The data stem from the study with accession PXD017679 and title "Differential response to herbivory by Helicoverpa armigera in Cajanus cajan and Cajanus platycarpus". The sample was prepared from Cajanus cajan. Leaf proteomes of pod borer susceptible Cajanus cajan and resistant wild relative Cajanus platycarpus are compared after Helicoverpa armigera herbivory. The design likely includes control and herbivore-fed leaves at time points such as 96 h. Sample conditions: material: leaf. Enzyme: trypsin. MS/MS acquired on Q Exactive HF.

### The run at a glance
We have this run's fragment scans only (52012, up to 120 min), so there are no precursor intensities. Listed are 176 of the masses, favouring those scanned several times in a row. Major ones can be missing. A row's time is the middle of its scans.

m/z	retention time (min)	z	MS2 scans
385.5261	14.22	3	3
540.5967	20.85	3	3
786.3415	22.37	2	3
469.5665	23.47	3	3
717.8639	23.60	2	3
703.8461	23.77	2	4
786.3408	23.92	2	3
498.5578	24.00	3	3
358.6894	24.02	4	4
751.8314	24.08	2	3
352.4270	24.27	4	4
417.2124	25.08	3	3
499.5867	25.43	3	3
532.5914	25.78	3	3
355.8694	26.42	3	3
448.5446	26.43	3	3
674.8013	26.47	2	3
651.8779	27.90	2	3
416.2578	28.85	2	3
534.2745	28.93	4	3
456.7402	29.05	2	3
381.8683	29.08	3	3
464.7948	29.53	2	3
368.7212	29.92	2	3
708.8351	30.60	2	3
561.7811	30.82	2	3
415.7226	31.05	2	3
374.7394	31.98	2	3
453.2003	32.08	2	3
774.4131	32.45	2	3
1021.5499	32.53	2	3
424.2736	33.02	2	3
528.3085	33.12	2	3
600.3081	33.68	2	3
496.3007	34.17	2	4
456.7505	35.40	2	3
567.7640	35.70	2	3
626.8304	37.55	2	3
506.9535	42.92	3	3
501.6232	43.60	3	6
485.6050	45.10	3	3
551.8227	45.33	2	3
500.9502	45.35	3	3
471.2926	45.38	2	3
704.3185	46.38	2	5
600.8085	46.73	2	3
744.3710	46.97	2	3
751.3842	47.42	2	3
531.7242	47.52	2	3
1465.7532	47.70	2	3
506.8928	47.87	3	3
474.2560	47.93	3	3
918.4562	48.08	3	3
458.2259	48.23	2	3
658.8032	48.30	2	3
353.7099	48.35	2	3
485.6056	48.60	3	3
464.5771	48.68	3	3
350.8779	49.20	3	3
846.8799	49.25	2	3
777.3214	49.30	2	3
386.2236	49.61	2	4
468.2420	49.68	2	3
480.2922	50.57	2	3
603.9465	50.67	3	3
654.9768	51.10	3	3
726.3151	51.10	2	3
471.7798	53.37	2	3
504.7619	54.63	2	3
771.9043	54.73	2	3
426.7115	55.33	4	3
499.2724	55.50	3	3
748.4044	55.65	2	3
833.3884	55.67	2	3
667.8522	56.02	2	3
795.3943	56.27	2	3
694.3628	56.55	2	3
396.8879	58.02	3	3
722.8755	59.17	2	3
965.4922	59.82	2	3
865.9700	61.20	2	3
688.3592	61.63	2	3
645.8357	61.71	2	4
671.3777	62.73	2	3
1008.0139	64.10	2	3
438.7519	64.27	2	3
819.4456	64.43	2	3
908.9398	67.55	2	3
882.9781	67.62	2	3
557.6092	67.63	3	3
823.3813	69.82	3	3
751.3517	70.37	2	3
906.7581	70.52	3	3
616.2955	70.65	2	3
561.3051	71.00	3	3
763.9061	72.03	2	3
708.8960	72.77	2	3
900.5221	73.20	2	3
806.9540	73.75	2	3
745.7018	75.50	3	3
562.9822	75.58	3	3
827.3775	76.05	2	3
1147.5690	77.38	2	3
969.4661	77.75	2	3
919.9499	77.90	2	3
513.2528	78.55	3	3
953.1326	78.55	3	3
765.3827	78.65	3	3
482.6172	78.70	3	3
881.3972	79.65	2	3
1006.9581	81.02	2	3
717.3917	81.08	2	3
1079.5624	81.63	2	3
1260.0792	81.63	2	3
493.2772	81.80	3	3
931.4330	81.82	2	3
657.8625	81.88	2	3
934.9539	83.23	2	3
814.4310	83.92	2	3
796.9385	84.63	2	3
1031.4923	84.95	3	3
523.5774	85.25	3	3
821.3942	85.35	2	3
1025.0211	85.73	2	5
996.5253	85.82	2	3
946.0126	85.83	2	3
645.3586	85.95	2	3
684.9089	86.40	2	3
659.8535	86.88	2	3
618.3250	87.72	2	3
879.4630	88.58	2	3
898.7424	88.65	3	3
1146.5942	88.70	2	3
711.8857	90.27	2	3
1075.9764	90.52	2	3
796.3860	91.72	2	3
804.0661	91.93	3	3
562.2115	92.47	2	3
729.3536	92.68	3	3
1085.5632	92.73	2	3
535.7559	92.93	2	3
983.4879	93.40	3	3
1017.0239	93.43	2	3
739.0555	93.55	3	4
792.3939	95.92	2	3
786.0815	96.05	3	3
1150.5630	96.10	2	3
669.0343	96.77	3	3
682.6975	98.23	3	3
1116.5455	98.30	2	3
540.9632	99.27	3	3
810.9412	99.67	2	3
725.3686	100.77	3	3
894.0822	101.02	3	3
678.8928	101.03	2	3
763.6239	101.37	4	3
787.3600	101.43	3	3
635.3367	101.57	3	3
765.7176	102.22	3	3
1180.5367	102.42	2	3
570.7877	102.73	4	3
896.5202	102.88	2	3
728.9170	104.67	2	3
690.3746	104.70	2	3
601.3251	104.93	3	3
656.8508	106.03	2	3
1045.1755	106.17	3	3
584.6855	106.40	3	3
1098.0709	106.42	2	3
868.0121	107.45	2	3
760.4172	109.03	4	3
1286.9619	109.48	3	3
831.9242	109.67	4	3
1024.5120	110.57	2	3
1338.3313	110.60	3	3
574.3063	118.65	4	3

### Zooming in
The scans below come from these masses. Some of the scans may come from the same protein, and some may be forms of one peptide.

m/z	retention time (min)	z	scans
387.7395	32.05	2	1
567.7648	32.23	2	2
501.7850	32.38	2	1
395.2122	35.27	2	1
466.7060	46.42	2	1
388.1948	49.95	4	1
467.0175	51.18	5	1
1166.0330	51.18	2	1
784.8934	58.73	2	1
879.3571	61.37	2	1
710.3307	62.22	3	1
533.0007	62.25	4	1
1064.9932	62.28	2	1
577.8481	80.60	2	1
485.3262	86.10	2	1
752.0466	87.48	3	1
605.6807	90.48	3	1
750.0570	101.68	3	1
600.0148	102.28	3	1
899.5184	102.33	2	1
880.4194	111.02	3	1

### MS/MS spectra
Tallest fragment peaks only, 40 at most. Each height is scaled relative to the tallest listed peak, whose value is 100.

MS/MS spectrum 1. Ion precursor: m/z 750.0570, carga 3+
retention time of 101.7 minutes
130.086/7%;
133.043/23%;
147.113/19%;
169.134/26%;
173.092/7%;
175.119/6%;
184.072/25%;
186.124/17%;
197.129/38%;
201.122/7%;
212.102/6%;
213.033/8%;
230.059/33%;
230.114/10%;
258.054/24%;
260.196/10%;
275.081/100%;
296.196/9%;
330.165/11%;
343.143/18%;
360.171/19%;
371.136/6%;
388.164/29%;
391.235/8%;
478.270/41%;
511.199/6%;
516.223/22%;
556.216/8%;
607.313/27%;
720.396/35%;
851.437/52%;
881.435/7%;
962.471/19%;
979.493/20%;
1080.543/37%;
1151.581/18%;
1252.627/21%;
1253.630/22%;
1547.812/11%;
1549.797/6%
Peaks accounted for: 130.086 = y1-17 | 133.043 = a1 | 147.113 = y1 | 169.134 = internal PV-28 | 173.092 = internal TA | 186.124 = internal GK | 197.129 = internal PV | 201.122 = internal VT | 212.102 = internal TQ-18 | 230.114 = internal TQ | 258.054 = b2-17 | 260.196 = y2 | 275.081 = b2 | 296.196 = internal PVV | 330.165 = internal LES | 360.171 = a3 | 371.136 = b3-17 | 388.164 = b3 | 391.235 = y3 | 478.270 = y4 | 516.223 = b4 | 556.216 = b5-17 | 607.313 = y5 | 720.396 = y6 | 851.437 = y7 | 962.471 = y8-17 | 979.493 = y8 | 1080.543 = y9 | 1151.581 = y10 | 1252.627 = y11 | 1253.630 = y11 iso1 | 1547.812 = y14
What it could be:
  C[Carbamidomethyl]NIQGKPVVTATQMLESMIK 99%
Source protein: Pyruvate kinase (KK1_020749, A0A151UB50)

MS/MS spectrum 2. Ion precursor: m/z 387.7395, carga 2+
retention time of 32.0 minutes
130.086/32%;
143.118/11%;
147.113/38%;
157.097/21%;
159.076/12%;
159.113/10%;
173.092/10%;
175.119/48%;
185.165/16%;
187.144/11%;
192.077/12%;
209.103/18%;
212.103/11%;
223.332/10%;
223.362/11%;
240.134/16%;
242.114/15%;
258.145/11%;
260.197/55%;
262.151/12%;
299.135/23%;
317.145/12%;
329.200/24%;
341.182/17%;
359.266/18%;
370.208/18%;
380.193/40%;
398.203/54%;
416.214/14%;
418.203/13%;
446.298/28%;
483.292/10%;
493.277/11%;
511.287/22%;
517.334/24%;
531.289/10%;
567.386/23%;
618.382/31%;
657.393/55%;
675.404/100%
Peaks accounted for: 130.086 = y1-17 | 147.113 = y1 | 157.097 = b2 | 159.076 = internal GT | 173.092 = internal TA | 240.134 = b3-18 | 258.145 = b3 | 260.197 = y2 | 317.145 = internal GTAS | 329.200 = y7-18^2 | 359.266 = y3 | 398.203 = b5-18 | 416.214 = b5 | 446.298 = y4 | 517.334 = y5 | 618.382 = y6 | 657.393 = y7-18 | 675.404 = y7
What it could be:
  VGTASVIK 99%
Source protein: Pyruvate kinase (KK1_020749, A0A151UB50)

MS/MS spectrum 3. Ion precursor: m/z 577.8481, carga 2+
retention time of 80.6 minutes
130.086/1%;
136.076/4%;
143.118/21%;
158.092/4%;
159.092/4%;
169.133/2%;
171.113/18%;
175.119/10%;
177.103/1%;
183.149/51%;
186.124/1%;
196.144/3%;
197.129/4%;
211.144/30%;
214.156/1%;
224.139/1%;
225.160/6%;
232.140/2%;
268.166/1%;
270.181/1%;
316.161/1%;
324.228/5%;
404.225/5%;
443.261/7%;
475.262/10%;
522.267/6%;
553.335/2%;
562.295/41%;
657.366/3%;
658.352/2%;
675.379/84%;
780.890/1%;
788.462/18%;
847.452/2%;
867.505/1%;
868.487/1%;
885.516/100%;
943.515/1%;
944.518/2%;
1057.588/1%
Peaks accounted for: 143.118 = a2 | 158.092 = y1-17 | 169.133 = internal VP-28 | 171.113 = b2 | 175.119 = y1 | 183.149 = internal PI-28 | 197.129 = internal VP | 211.144 = internal PI | 270.181 = b3 | 316.161 = y3-17 | 324.228 = internal PIL | 404.225 = y4 | 443.261 = y9^2 | 475.262 = y5 | 553.335 = internal PILSAA | 562.295 = y6 | 657.366 = y7-18 | 658.352 = y7-17 | 675.379 = y7 | 788.462 = y8 | 867.505 = y9-18 | 868.487 = y9-17 | 885.516 = y9
What it could be:
  GLVPILSAASAR 99%
Source protein: Pyruvate kinase (KK1_020749, A0A151UB50)

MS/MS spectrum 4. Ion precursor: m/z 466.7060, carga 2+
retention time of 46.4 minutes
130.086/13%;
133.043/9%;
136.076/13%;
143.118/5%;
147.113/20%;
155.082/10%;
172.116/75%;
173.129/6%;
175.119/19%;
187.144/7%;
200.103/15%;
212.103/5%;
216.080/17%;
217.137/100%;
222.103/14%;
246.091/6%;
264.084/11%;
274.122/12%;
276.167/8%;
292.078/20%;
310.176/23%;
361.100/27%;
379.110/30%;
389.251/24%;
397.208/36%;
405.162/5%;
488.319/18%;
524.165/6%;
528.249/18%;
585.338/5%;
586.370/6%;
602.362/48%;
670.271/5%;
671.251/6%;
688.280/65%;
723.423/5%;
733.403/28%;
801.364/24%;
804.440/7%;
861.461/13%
Peaks accounted for: 130.086 = y1-17 | 133.043 = imm C(cam) | 136.076 = imm Y | 147.113 = y1 | 217.137 = a2 | 264.084 = internal C[Carbamidomethyl]M-28 | 274.122 = internal IC[Carbamidomethyl] | 292.078 = internal C[Carbamidomethyl]M | 310.176 = y2 | 361.100 = internal C[Carbamidomethyl]MS-18 | 379.110 = internal C[Carbamidomethyl]MS | 397.208 = y3 | 405.162 = b3 | 528.249 = y4 | 670.271 = y5-18 | 671.251 = y5-17 | 688.280 = y5 | 801.364 = y6
What it could be:
  MIC[Carbamidomethyl]MSYK 99%
Source protein: Pyruvate kinase (KK1_020749, A0A151UB50)

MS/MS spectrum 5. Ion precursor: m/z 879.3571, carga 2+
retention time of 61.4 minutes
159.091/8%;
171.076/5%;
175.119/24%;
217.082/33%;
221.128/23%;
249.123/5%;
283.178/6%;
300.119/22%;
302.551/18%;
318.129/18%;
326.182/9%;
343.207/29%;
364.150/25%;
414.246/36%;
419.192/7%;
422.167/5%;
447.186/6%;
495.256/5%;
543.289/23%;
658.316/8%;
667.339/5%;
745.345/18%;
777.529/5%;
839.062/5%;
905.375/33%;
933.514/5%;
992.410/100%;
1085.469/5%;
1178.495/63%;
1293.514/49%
Peaks accounted for: 159.091 = imm W | 175.119 = y1 | 217.082 = b2 | 221.128 = internal TF-28 | 249.123 = internal TF | 300.119 = b3-18 | 318.129 = b3 | 326.182 = y3-17 | 343.207 = y3 | 364.150 = internal DTF | 414.246 = y4 | 447.186 = b4-18 | 543.289 = y5 | 658.316 = y6 | 745.345 = y7 | 905.375 = y8 | 992.410 = y9 | 1178.495 = y10 | 1293.514 = y11
What it could be:
  TDTFDWSC[Carbamidomethyl]SDEAPAR 99%
Source protein: Pyruvate kinase (KK1_020749, A0A151UB50)

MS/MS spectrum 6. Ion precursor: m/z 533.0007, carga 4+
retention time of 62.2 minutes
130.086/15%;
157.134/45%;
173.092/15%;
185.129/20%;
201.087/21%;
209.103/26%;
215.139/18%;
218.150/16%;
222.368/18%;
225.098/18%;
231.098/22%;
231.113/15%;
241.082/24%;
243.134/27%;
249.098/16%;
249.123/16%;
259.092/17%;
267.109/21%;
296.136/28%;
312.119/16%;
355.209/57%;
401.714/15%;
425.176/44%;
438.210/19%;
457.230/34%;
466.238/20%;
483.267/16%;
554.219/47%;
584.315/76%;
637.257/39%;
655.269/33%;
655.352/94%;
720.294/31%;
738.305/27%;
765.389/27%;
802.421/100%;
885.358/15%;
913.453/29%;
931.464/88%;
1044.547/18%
Peaks accounted for: 130.086 = y1-17 | 157.134 = internal AI-28 | 173.092 = internal AT | 185.129 = internal AI | 201.087 = internal EA | 209.103 = internal HA | 215.139 = internal IE-28 | 218.150 = y2 | 225.098 = internal SH | 231.098 = internal ET | 241.082 = internal EE-18 | 243.134 = internal IE | 249.098 = internal HE-18 | 259.092 = internal EE | 267.109 = internal HE | 296.136 = b3 | 355.209 = y3 | 401.714 = y7^2 | 425.176 = b4 | 438.210 = internal ATQH | 457.230 = y8-18^2 | 466.238 = y8^2 | 483.267 = y4 | 554.219 = b5 | 584.315 = y5 | 637.257 = b6-18 | 655.269 = b6 | 655.352 = y6 | 738.305 = b7-18 | 802.421 = y7 | 885.358 = b8 | 913.453 = y8-18 | 931.464 = y8 | 1044.547 = y9
What it could be:
  ASHEETTEEAIEFATQHAK 99%
Source protein: Pyruvate kinase (KK1_020749, A0A151UB50)

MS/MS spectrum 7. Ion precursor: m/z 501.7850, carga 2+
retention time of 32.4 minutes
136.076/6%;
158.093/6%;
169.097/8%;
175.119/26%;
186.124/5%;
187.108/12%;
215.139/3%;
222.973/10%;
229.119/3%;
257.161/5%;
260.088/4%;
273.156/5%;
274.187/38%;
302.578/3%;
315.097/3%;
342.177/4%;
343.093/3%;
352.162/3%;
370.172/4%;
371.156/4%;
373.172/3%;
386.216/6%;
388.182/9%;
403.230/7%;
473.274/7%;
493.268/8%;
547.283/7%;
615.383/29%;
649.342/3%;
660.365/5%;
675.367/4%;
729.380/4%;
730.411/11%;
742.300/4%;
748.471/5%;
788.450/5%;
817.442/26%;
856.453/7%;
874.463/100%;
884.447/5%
Peaks accounted for: 158.093 = y1-17 | 169.097 = b2-17 | 175.119 = y1 | 186.124 = b2 | 229.119 = internal DL | 257.161 = y2-17 | 260.088 = internal GSD | 273.156 = b3 | 274.187 = y2 | 370.172 = b4-18 | 371.156 = b4-17 | 373.172 = internal GSDL | 388.182 = b4 | 403.230 = y3 | 493.268 = p-17^2 | 615.383 = y5 | 729.380 = b7 | 730.411 = y6 | 817.442 = y7 | 856.453 = y8-18 | 874.463 = y8
What it could be:
  KGSDLVEVR 99%
Source protein: Pyruvate kinase (KK1_020749, A0A151UB50)

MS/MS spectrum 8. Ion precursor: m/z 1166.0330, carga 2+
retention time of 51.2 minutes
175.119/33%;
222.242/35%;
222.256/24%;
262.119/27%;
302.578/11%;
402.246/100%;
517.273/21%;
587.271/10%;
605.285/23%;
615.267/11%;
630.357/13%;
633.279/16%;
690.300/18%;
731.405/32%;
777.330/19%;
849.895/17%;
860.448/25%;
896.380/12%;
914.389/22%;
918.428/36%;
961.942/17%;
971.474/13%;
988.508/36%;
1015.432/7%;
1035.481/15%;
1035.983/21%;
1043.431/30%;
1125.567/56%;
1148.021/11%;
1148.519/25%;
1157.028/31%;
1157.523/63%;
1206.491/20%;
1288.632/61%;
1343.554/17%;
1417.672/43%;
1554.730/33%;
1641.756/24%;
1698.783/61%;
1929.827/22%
Peaks accounted for: 175.119 = y1 | 262.119 = b2 | 402.246 = y3 | 517.273 = y4 | 605.285 = a5 | 615.267 = b5-18 | 630.357 = y5 | 633.279 = b5 | 690.300 = b6 | 731.405 = y6 | 777.330 = b7 | 849.895 = y14^2 | 860.448 = y7 | 896.380 = b8-18 | 914.389 = b8 | 918.428 = y15^2 | 961.942 = y16^2 | 971.474 = y8-17 | 988.508 = y8 | 1015.432 = a9 | 1035.481 = y17^2 | 1035.983 = y17^2 iso1 | 1043.431 = b9 | 1125.567 = y9 | 1157.028 = p-18^2 | 1157.523 = p-17^2 | 1206.491 = b10 | 1288.632 = y10 | 1343.554 = b11 | 1417.672 = y11 | 1554.730 = y12 | 1641.756 = y13 | 1698.783 = y14 | 1929.827 = b16
What it could be:
  FNFSHGSHEYHQETLDNLR 99%
Source protein: Pyruvate kinase (KK1_020749, A0A151UB50)

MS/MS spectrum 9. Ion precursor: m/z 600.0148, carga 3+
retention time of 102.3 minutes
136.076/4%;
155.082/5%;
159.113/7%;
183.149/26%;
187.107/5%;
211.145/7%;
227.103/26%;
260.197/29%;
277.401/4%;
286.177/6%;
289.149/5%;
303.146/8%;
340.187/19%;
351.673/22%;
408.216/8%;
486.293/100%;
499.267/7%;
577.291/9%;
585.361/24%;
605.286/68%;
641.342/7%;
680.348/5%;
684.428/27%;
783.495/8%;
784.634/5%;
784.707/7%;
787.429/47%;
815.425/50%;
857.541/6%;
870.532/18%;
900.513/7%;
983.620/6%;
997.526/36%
Peaks accounted for: 136.076 = imm Y | 155.082 = internal PG | 159.113 = internal SV-28 | 183.149 = internal PI-28 | 187.107 = internal SV | 211.145 = internal PI | 227.103 = internal PE | 260.197 = y2 | 286.177 = internal SVV | 303.146 = b5^2 | 340.187 = internal PEL | 351.673 = b6^2 | 408.216 = b7^2 | 486.293 = y4 | 499.267 = b9-18^2 | 577.291 = a5 | 585.361 = y5 | 605.286 = b5 | 684.428 = y6 | 783.495 = y7 | 787.429 = a7 | 815.425 = b7 | 870.532 = y8 | 983.620 = y9 | 997.526 = b9-18
What it could be:
  YRPGMPILSVVVPELK 99%
Source protein: Pyruvate kinase (KK1_020749, A0A151UB50)

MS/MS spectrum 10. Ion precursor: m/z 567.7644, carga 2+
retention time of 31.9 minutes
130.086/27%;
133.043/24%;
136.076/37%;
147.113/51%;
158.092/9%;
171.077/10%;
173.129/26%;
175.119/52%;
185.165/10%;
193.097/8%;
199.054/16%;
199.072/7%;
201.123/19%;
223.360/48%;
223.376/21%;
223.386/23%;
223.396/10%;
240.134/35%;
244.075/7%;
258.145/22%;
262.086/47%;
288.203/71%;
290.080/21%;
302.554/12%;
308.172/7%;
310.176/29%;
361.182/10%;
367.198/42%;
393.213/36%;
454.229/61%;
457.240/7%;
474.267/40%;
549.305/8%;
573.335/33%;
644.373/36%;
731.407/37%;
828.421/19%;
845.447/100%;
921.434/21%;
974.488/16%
Peaks accounted for: 133.043 = a1 | 158.092 = y1-17 | 175.119 = y1 | 240.134 = internal SAV-18 | 258.145 = internal SAV | 262.086 = a2 | 290.080 = b2 | 361.182 = y3 | 457.240 = y4-17 | 474.267 = y4 | 573.335 = y5 | 644.373 = y6 | 731.407 = y7 | 828.421 = y8-17 | 845.447 = y8 | 974.488 = y9
What it could be:
  C[Carbamidomethyl]ENSAVLGER 99%
Source protein: a variant or close relative of Pyruvate kinase (KK1_020749, A0A151UB50)

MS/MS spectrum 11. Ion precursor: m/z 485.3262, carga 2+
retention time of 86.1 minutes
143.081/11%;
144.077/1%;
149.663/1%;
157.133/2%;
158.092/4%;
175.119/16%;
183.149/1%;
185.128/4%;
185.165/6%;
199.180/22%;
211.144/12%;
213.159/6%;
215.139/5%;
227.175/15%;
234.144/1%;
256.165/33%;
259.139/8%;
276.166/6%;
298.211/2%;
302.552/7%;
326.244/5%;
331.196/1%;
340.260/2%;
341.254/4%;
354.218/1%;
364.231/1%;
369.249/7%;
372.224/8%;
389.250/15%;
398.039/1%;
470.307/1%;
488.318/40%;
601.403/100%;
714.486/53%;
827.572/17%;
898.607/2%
Peaks accounted for: 143.081 = b2 | 157.133 = internal AL-28 | 158.092 = y1-17 | 175.119 = y1 | 185.128 = internal AL | 185.165 = internal LV-28 | 199.180 = internal LI-28 | 213.159 = internal LV | 215.139 = internal LT | 227.175 = internal LI | 256.165 = b3 | 259.139 = y2-17 | 276.166 = y2 | 298.211 = internal ALI | 326.244 = internal ILV | 340.260 = internal LIL | 341.254 = a4 | 369.249 = b4 | 372.224 = y3-17 | 389.250 = y3 | 470.307 = y4-18 | 488.318 = y4 | 601.403 = y5 | 714.486 = y6 | 827.572 = y7 | 898.607 = y8
What it could be:
  AALILVLTR 99%
Source protein: Pyruvate kinase (KK1_020749, A0A151UB50)

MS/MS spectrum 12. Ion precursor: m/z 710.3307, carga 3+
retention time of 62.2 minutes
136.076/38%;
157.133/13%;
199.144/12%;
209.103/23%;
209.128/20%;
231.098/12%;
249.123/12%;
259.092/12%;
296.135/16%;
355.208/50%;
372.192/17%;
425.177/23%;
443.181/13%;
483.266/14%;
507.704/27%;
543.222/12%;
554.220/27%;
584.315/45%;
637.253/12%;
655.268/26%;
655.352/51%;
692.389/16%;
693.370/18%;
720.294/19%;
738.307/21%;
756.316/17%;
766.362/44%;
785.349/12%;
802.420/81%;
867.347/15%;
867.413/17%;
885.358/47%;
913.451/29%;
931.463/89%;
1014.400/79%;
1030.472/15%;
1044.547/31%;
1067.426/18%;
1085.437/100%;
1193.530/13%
The same neutral mass as scan 6, in a different charge state and at about the same time. The peaks in common include that scan's b8, y3, y4, y5, y6, y7, y8 and y9.
Peaks accounted for: 209.103 = internal HA | 231.098 = internal ET | 259.092 = internal EE | 296.135 = b3 | 355.208 = y3 | 425.177 = b4 | 443.181 = b8^2 | 483.266 = y4 | 507.704 = b9^2 | 543.222 = b10^2 | 554.220 = b5 | 584.315 = y5 | 637.253 = b6-18 | 655.268 = b6 | 655.352 = y6 | 738.307 = b7-18 | 756.316 = b7 | 802.420 = y7 | 867.347 = b8-18 | 885.358 = b8 | 913.451 = y8-18 | 931.463 = y8 | 1014.400 = b9 | 1044.547 = y9 | 1067.426 = b10-18 | 1085.437 = b10
What it could be:
  ASHEETTEEAIEFATQHAK 99%
Source protein: Pyruvate kinase (KK1_020749, A0A151UB50)

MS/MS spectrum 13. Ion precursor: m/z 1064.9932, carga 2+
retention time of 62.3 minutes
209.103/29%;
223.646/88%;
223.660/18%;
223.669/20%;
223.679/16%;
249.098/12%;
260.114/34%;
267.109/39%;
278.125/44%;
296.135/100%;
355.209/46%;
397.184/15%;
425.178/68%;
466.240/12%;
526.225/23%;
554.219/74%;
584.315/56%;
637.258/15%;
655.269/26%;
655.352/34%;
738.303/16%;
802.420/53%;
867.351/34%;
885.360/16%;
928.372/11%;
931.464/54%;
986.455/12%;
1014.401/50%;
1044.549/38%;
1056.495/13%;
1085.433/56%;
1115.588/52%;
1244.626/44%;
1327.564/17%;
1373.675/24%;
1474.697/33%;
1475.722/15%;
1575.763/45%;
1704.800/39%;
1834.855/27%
Same neutral mass as scan 12, at another charge and at about the same time. Recurring here: that scan's b9, b10, y3, y5, y6, y7, y8 and y9.
Peaks accounted for: 209.103 = internal HA | 249.098 = internal HE-18 | 267.109 = internal HE | 278.125 = b3-18 | 296.135 = b3 | 355.209 = y3 | 397.184 = a4 | 425.178 = b4 | 466.240 = y4-17 | 526.225 = a5 | 554.219 = b5 | 584.315 = y5 | 637.258 = b6-18 | 655.269 = b6 | 655.352 = y6 | 738.303 = b7-18 | 802.420 = y7 | 867.351 = b8-18 | 885.360 = b8 | 931.464 = y8 | 1014.401 = b9 | 1044.549 = y9 | 1085.433 = b10 | 1115.588 = y10 | 1244.626 = y11 | 1327.564 = b12 | 1373.675 = y12 | 1575.763 = y14 | 1704.800 = y15
What it could be:
  ASHEETTEEAIEFATQHAK 99%
Source protein: Pyruvate kinase (KK1_020749, A0A151UB50)

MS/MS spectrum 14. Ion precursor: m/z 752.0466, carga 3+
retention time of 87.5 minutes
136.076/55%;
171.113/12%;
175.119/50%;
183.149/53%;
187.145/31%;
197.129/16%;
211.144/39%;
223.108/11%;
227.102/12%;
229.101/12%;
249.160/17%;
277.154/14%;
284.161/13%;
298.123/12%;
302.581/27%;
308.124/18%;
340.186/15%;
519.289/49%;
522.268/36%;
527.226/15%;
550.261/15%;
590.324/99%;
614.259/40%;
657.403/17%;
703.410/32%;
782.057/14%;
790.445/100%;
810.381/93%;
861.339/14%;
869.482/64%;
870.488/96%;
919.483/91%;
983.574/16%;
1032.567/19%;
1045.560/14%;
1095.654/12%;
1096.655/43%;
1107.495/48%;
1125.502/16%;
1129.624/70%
Peaks accounted for: 171.113 = internal AV | 175.119 = y1 | 183.149 = internal PL-28 | 197.129 = b2-64 | 211.144 = internal PL | 229.101 = internal PM | 284.161 = internal SPV | 340.186 = internal PLE | 519.289 = y5 | 527.226 = b4 | 550.261 = b5-64 | 590.324 = y6 | 614.259 = b5 | 703.410 = y7 | 790.445 = y8 | 810.381 = b7 | 919.483 = y9 | 1032.567 = y10 | 1107.495 = b10-18 | 1125.502 = b10 | 1129.624 = y11
What it could be:
  IM[Oxidation]EHSPVPMSPLESLASSAVR 99%
Source protein: Pyruvate kinase (KK1_020749, A0A151UB50)
Apparently also in the isolation window: SYGVLIPDQGIALR/2 at m/z 751.42, with 308.124 = b3 | 657.403 = y6 | 869.482 = y8 | 1095.654 = y10

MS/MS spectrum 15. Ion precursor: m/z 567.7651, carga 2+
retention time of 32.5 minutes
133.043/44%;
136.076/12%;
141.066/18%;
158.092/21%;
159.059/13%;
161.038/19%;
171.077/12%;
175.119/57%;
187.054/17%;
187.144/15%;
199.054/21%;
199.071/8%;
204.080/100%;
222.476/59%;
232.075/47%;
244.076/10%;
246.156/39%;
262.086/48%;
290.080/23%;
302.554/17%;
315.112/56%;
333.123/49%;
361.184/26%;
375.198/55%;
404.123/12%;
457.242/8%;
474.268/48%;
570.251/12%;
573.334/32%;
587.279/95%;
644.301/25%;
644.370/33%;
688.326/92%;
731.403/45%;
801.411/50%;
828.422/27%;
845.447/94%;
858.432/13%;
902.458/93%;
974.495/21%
Same precursor as scan 10. Shared peaks include that scan's y1, y3, y4, y5, y6, y7, y8 and y9.
Peaks accounted for: 133.043 = a1 | 158.092 = y1-17 | 175.119 = y1 | 262.086 = a2 | 290.080 = b2 | 361.184 = y3 | 404.123 = b3 | 457.242 = y4-17 | 474.268 = y4 | 573.334 = y5 | 644.370 = y6 | 731.403 = y7 | 828.422 = y8-17 | 845.447 = y8 | 974.495 = y9
What it could be:
  C[Carbamidomethyl]ENSAVLGER 99%
Source protein: a variant or close relative of Pyruvate kinase (KK1_020749, A0A151UB50)

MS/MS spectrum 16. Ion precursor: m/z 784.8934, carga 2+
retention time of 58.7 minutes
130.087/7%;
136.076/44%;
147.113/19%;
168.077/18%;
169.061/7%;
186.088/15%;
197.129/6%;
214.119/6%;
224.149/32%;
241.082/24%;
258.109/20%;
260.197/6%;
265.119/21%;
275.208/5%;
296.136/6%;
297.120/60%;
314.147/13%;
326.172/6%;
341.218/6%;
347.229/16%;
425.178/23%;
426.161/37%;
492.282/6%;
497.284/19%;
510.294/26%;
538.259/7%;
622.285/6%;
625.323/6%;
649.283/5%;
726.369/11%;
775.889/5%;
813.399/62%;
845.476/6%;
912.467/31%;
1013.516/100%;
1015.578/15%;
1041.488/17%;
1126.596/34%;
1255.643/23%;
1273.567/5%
Peaks accounted for: 130.087 = y1-17 | 136.076 = imm Y | 147.113 = y1 | 168.077 = b2-18 | 169.061 = b2-17 | 186.088 = b2 | 258.109 = internal QE | 260.197 = y2 | 296.136 = b3-18 | 297.120 = b3-17 | 314.147 = b3 | 347.229 = y3 | 425.178 = b4-18 | 426.161 = b4-17 | 492.282 = y4-18 | 510.294 = y4 | 538.259 = b5-18 | 625.323 = y5 | 726.369 = y6 | 775.889 = p-18^2 | 813.399 = y7 | 912.467 = y8 | 1013.516 = y9 | 1041.488 = b10-18 | 1126.596 = y10 | 1255.643 = y11
What it could be:
  QGQEITVSTDYSIK 99%
Source protein: Pyruvate kinase (KK1_020749, A0A151UB50)

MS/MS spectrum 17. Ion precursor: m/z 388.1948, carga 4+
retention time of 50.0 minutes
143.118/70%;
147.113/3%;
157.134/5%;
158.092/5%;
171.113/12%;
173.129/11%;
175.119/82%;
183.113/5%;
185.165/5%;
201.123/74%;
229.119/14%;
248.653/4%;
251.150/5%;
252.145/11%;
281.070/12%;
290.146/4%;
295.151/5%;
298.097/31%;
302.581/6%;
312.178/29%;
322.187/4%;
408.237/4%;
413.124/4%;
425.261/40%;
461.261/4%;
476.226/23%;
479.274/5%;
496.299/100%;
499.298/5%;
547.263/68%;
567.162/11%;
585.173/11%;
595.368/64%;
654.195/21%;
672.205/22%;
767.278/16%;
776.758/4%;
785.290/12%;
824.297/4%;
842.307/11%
Peaks accounted for: 143.118 = a2 | 158.092 = y1-17 | 171.113 = b2 | 173.129 = internal SI-28 | 175.119 = y1 | 183.113 = internal SI-18 | 201.123 = internal SI | 248.653 = y4^2 | 251.150 = internal LH | 295.151 = y2-17 | 298.097 = internal C[Carbamidomethyl]H | 312.178 = y2 | 322.187 = internal ALH | 408.237 = y3-17 | 413.124 = internal C[Carbamidomethyl]HN[Deamidated] | 425.261 = y3 | 479.274 = y4-17 | 496.299 = y4 | 595.368 = y5 | 824.297 = b8-18 | 842.307 = b8
What it could be:
  GLC[Carbamidomethyl]HN[Deamidated]GDSIVALHR 90%
Source protein: Pyruvate kinase (KK1_020749, A0A151UB50)

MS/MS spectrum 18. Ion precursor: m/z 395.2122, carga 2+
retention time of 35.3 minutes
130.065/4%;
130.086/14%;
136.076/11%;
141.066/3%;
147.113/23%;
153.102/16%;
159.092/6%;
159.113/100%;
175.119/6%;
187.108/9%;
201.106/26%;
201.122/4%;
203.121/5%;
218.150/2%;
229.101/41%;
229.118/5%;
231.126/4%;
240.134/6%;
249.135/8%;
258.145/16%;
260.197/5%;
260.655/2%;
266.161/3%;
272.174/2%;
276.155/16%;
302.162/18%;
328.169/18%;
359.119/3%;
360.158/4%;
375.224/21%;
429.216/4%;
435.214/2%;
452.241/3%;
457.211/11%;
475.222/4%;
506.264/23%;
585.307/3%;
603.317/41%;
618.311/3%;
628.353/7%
Peaks accounted for: 130.086 = y1-17 | 147.113 = y1 | 159.113 = a2 | 187.108 = b2 | 201.106 = internal PM-28 | 201.122 = internal VE-28 | 229.101 = internal PM | 229.118 = internal VE | 258.145 = y2-18 | 276.155 = y2 | 302.162 = y5^2 | 328.169 = internal VPM | 360.158 = internal MVE | 375.224 = y3 | 457.211 = internal PMVE | 506.264 = y4 | 585.307 = y5-18 | 603.317 = y5
What it could be:
  SVPMVEK 98%
Source protein: Pyruvate kinase (KK1_020749, A0A151UB50)

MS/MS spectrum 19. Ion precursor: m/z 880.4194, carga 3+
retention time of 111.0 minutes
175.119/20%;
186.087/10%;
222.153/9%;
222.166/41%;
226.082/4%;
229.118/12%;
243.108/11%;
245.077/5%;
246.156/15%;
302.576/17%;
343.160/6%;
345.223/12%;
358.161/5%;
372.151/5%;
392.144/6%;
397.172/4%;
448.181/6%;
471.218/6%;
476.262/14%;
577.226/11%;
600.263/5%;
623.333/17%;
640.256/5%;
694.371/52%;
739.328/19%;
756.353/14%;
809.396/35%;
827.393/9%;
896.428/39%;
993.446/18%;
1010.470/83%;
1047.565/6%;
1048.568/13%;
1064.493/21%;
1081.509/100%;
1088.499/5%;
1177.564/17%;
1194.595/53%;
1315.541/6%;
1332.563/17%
Peaks accounted for: 175.119 = y1 | 186.087 = internal AN | 229.118 = b2 | 243.108 = internal NQ | 245.077 = internal DE | 246.156 = y2 | 343.160 = b3 | 345.223 = y3 | 358.161 = internal DEI | 372.151 = internal ENQ | 392.144 = internal FDE | 448.181 = internal ANFD | 471.218 = b4 | 476.262 = y4 | 600.263 = b5 | 623.333 = y5 | 640.256 = b6-17 | 694.371 = y6 | 739.328 = b7-17 | 756.353 = b7 | 809.396 = y7 | 827.393 = b8 | 896.428 = y8 | 993.446 = y9-17 | 1010.470 = y9 | 1064.493 = y10-17 | 1081.509 = y10 | 1088.499 = b10 | 1177.564 = y11-17 | 1194.595 = y11 | 1315.541 = b12-17 | 1332.563 = b12
What it could be:
  VENQEGVANFDEILANSDAFMVAR 99%
Source protein: Pyruvate kinase (KK1_020749, A0A151UB50)

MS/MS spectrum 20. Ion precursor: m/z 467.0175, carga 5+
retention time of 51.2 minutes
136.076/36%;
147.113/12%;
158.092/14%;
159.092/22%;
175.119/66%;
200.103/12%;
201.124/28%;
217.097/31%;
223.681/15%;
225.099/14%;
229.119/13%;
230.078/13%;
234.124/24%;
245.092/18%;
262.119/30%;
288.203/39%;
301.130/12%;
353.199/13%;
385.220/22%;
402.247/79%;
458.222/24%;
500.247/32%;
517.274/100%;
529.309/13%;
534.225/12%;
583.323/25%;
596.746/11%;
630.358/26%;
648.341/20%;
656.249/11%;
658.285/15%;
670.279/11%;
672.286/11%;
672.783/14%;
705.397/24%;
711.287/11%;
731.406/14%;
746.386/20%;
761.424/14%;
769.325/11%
Same neutral mass as scan 8, in a different charge state and at about the same time. The peaks in common include that scan's b2, y1, y3, y4, y5 and y6.
Peaks accounted for: 136.076 = imm Y | 158.092 = y1-17 | 175.119 = y1 | 201.124 = internal LD-28 | 225.099 = internal SH | 229.119 = internal LD | 230.078 = internal DN | 234.124 = a2 | 245.092 = b2-17 | 262.119 = b2 | 288.203 = y2 | 301.130 = internal YH | 385.220 = y3-17 | 402.247 = y3 | 500.247 = y4-17 | 517.274 = y4 | 534.225 = b13^3 | 630.358 = y5 | 672.286 = b11^2 | 672.783 = b11^2 iso1 | 731.406 = y6
What it could be:
  FNFSHGSHEYHQETLDNLR 90%
Source protein: Pyruvate kinase (KK1_020749, A0A151UB50)

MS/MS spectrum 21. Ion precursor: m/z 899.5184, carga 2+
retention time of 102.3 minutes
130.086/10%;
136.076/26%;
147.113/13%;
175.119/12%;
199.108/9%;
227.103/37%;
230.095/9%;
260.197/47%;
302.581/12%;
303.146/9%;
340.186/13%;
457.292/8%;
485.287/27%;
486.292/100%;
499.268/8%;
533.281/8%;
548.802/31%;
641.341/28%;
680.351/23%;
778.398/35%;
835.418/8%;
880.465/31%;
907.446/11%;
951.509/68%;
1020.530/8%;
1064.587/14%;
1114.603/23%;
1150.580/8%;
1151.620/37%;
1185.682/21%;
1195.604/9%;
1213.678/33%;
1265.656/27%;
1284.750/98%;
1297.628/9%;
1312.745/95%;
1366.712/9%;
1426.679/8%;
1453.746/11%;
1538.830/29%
Peaks accounted for: 130.086 = y1-17 | 136.076 = imm Y | 147.113 = y1 | 199.108 = internal PE-28 | 227.103 = internal PE | 260.197 = y2 | 303.146 = b2-17 | 340.186 = internal PEL | 486.292 = y4 | 499.268 = b9-18^2 | 548.802 = b10-18^2 | 1114.603 = b10 | 1185.682 = a11 | 1213.678 = b11 | 1284.750 = a12 | 1312.745 = b12 | 1538.830 = b14
What it could be:
  YRPGMPILSVVVPELK 90%
Source protein: Pyruvate kinase (KK1_020749, A0A151UB50)
Apparently also in the isolation window: GGETSTNSIASIFAWTR/2 at m/z 899.44, with 175.119 = y1 | 533.281 = y4 | 680.351 = y5 | 880.465 = y7 | 951.509 = y8 | 1064.587 = y9 | 1151.620 = y10 | 1265.656 = y11 | 1366.712 = y12 | 1453.746 = y13

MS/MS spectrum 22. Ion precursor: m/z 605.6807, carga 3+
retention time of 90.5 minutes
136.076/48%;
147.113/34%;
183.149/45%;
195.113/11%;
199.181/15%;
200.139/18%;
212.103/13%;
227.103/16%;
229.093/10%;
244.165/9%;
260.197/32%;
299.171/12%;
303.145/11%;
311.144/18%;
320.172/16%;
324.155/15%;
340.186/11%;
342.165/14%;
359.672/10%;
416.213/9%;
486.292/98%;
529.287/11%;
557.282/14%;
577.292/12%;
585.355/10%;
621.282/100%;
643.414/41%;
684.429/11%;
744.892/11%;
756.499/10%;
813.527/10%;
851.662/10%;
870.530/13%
Peaks accounted for: 136.076 = imm Y | 147.113 = y1 | 227.103 = internal PE | 260.197 = y2 | 303.145 = b2-17 | 311.144 = b5^2 | 320.172 = b2 | 340.186 = internal PEL | 359.672 = b6^2 | 416.213 = b7^2 | 486.292 = y4 | 557.282 = b5-64 | 585.355 = y5 | 621.282 = b5 | 684.429 = y6 | 870.530 = y8
What it could be:
  YRPGM[Oxidation]PILSVVVPELK selected as M+1 90%
  YRP[Oxidation]GMPILSVVVPELK selected as M+1 10%
Source protein: Pyruvate kinase (KK1_020749, A0A151UB50)

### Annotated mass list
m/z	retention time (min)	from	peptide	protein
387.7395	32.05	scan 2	VGTASVIK	Pyruvate kinase (A0A151UB50)
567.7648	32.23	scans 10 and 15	C[Carbamidomethyl]ENSAVLGER	a variant or close relative of Pyruvate kinase (A0A151UB50)
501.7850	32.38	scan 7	KGSDLVEVR	Pyruvate kinase (A0A151UB50)
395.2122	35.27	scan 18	SVPMVEK	Pyruvate kinase (A0A151UB50)
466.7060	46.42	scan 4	MIC[Carbamidomethyl]MSYK	Pyruvate kinase (A0A151UB50)
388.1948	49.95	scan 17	GLC[Carbamidomethyl]HN[Deamidated]GDSIVALHR	Pyruvate kinase (A0A151UB50)
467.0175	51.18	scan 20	FNFSHGSHEYHQETLDNLR	Pyruvate kinase (A0A151UB50)
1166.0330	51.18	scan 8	FNFSHGSHEYHQETLDNLR	Pyruvate kinase (A0A151UB50)
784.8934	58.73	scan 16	QGQEITVSTDYSIK	Pyruvate kinase (A0A151UB50)
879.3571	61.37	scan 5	TDTFDWSC[Carbamidomethyl]SDEAPAR	Pyruvate kinase (A0A151UB50)
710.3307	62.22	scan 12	ASHEETTEEAIEFATQHAK	Pyruvate kinase (A0A151UB50)
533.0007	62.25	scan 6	ASHEETTEEAIEFATQHAK	Pyruvate kinase (A0A151UB50)
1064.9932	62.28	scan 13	ASHEETTEEAIEFATQHAK	Pyruvate kinase (A0A151UB50)
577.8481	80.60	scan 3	GLVPILSAASAR	Pyruvate kinase (A0A151UB50)
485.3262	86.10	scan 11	AALILVLTR	Pyruvate kinase (A0A151UB50)
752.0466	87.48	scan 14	IM[Oxidation]EHSPVPMSPLESLASSAVR	Pyruvate kinase (A0A151UB50)
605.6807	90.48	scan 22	YRPGM[Oxidation]PILSVVVPELK selected as M+1 (site uncertain)	Pyruvate kinase (A0A151UB50)
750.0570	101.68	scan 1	C[Carbamidomethyl]NIQGKPVVTATQMLESMIK	Pyruvate kinase (A0A151UB50)
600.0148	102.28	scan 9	YRPGMPILSVVVPELK	Pyruvate kinase (A0A151UB50)
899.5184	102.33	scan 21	YRPGMPILSVVVPELK	Pyruvate kinase (A0A151UB50)
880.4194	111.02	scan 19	VENQEGVANFDEILANSDAFMVAR	Pyruvate kinase (A0A151UB50)

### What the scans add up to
- Scans 1, 2, 3, 4, 5, 6, 7, 8, 9, 10, 11, 12, 13, 14, 15, 16, 17, 18, 19, 20, 21 and 22: 16 peptides of Pyruvate kinase (KK1_020749, A0A151UB50) or of its close relatives.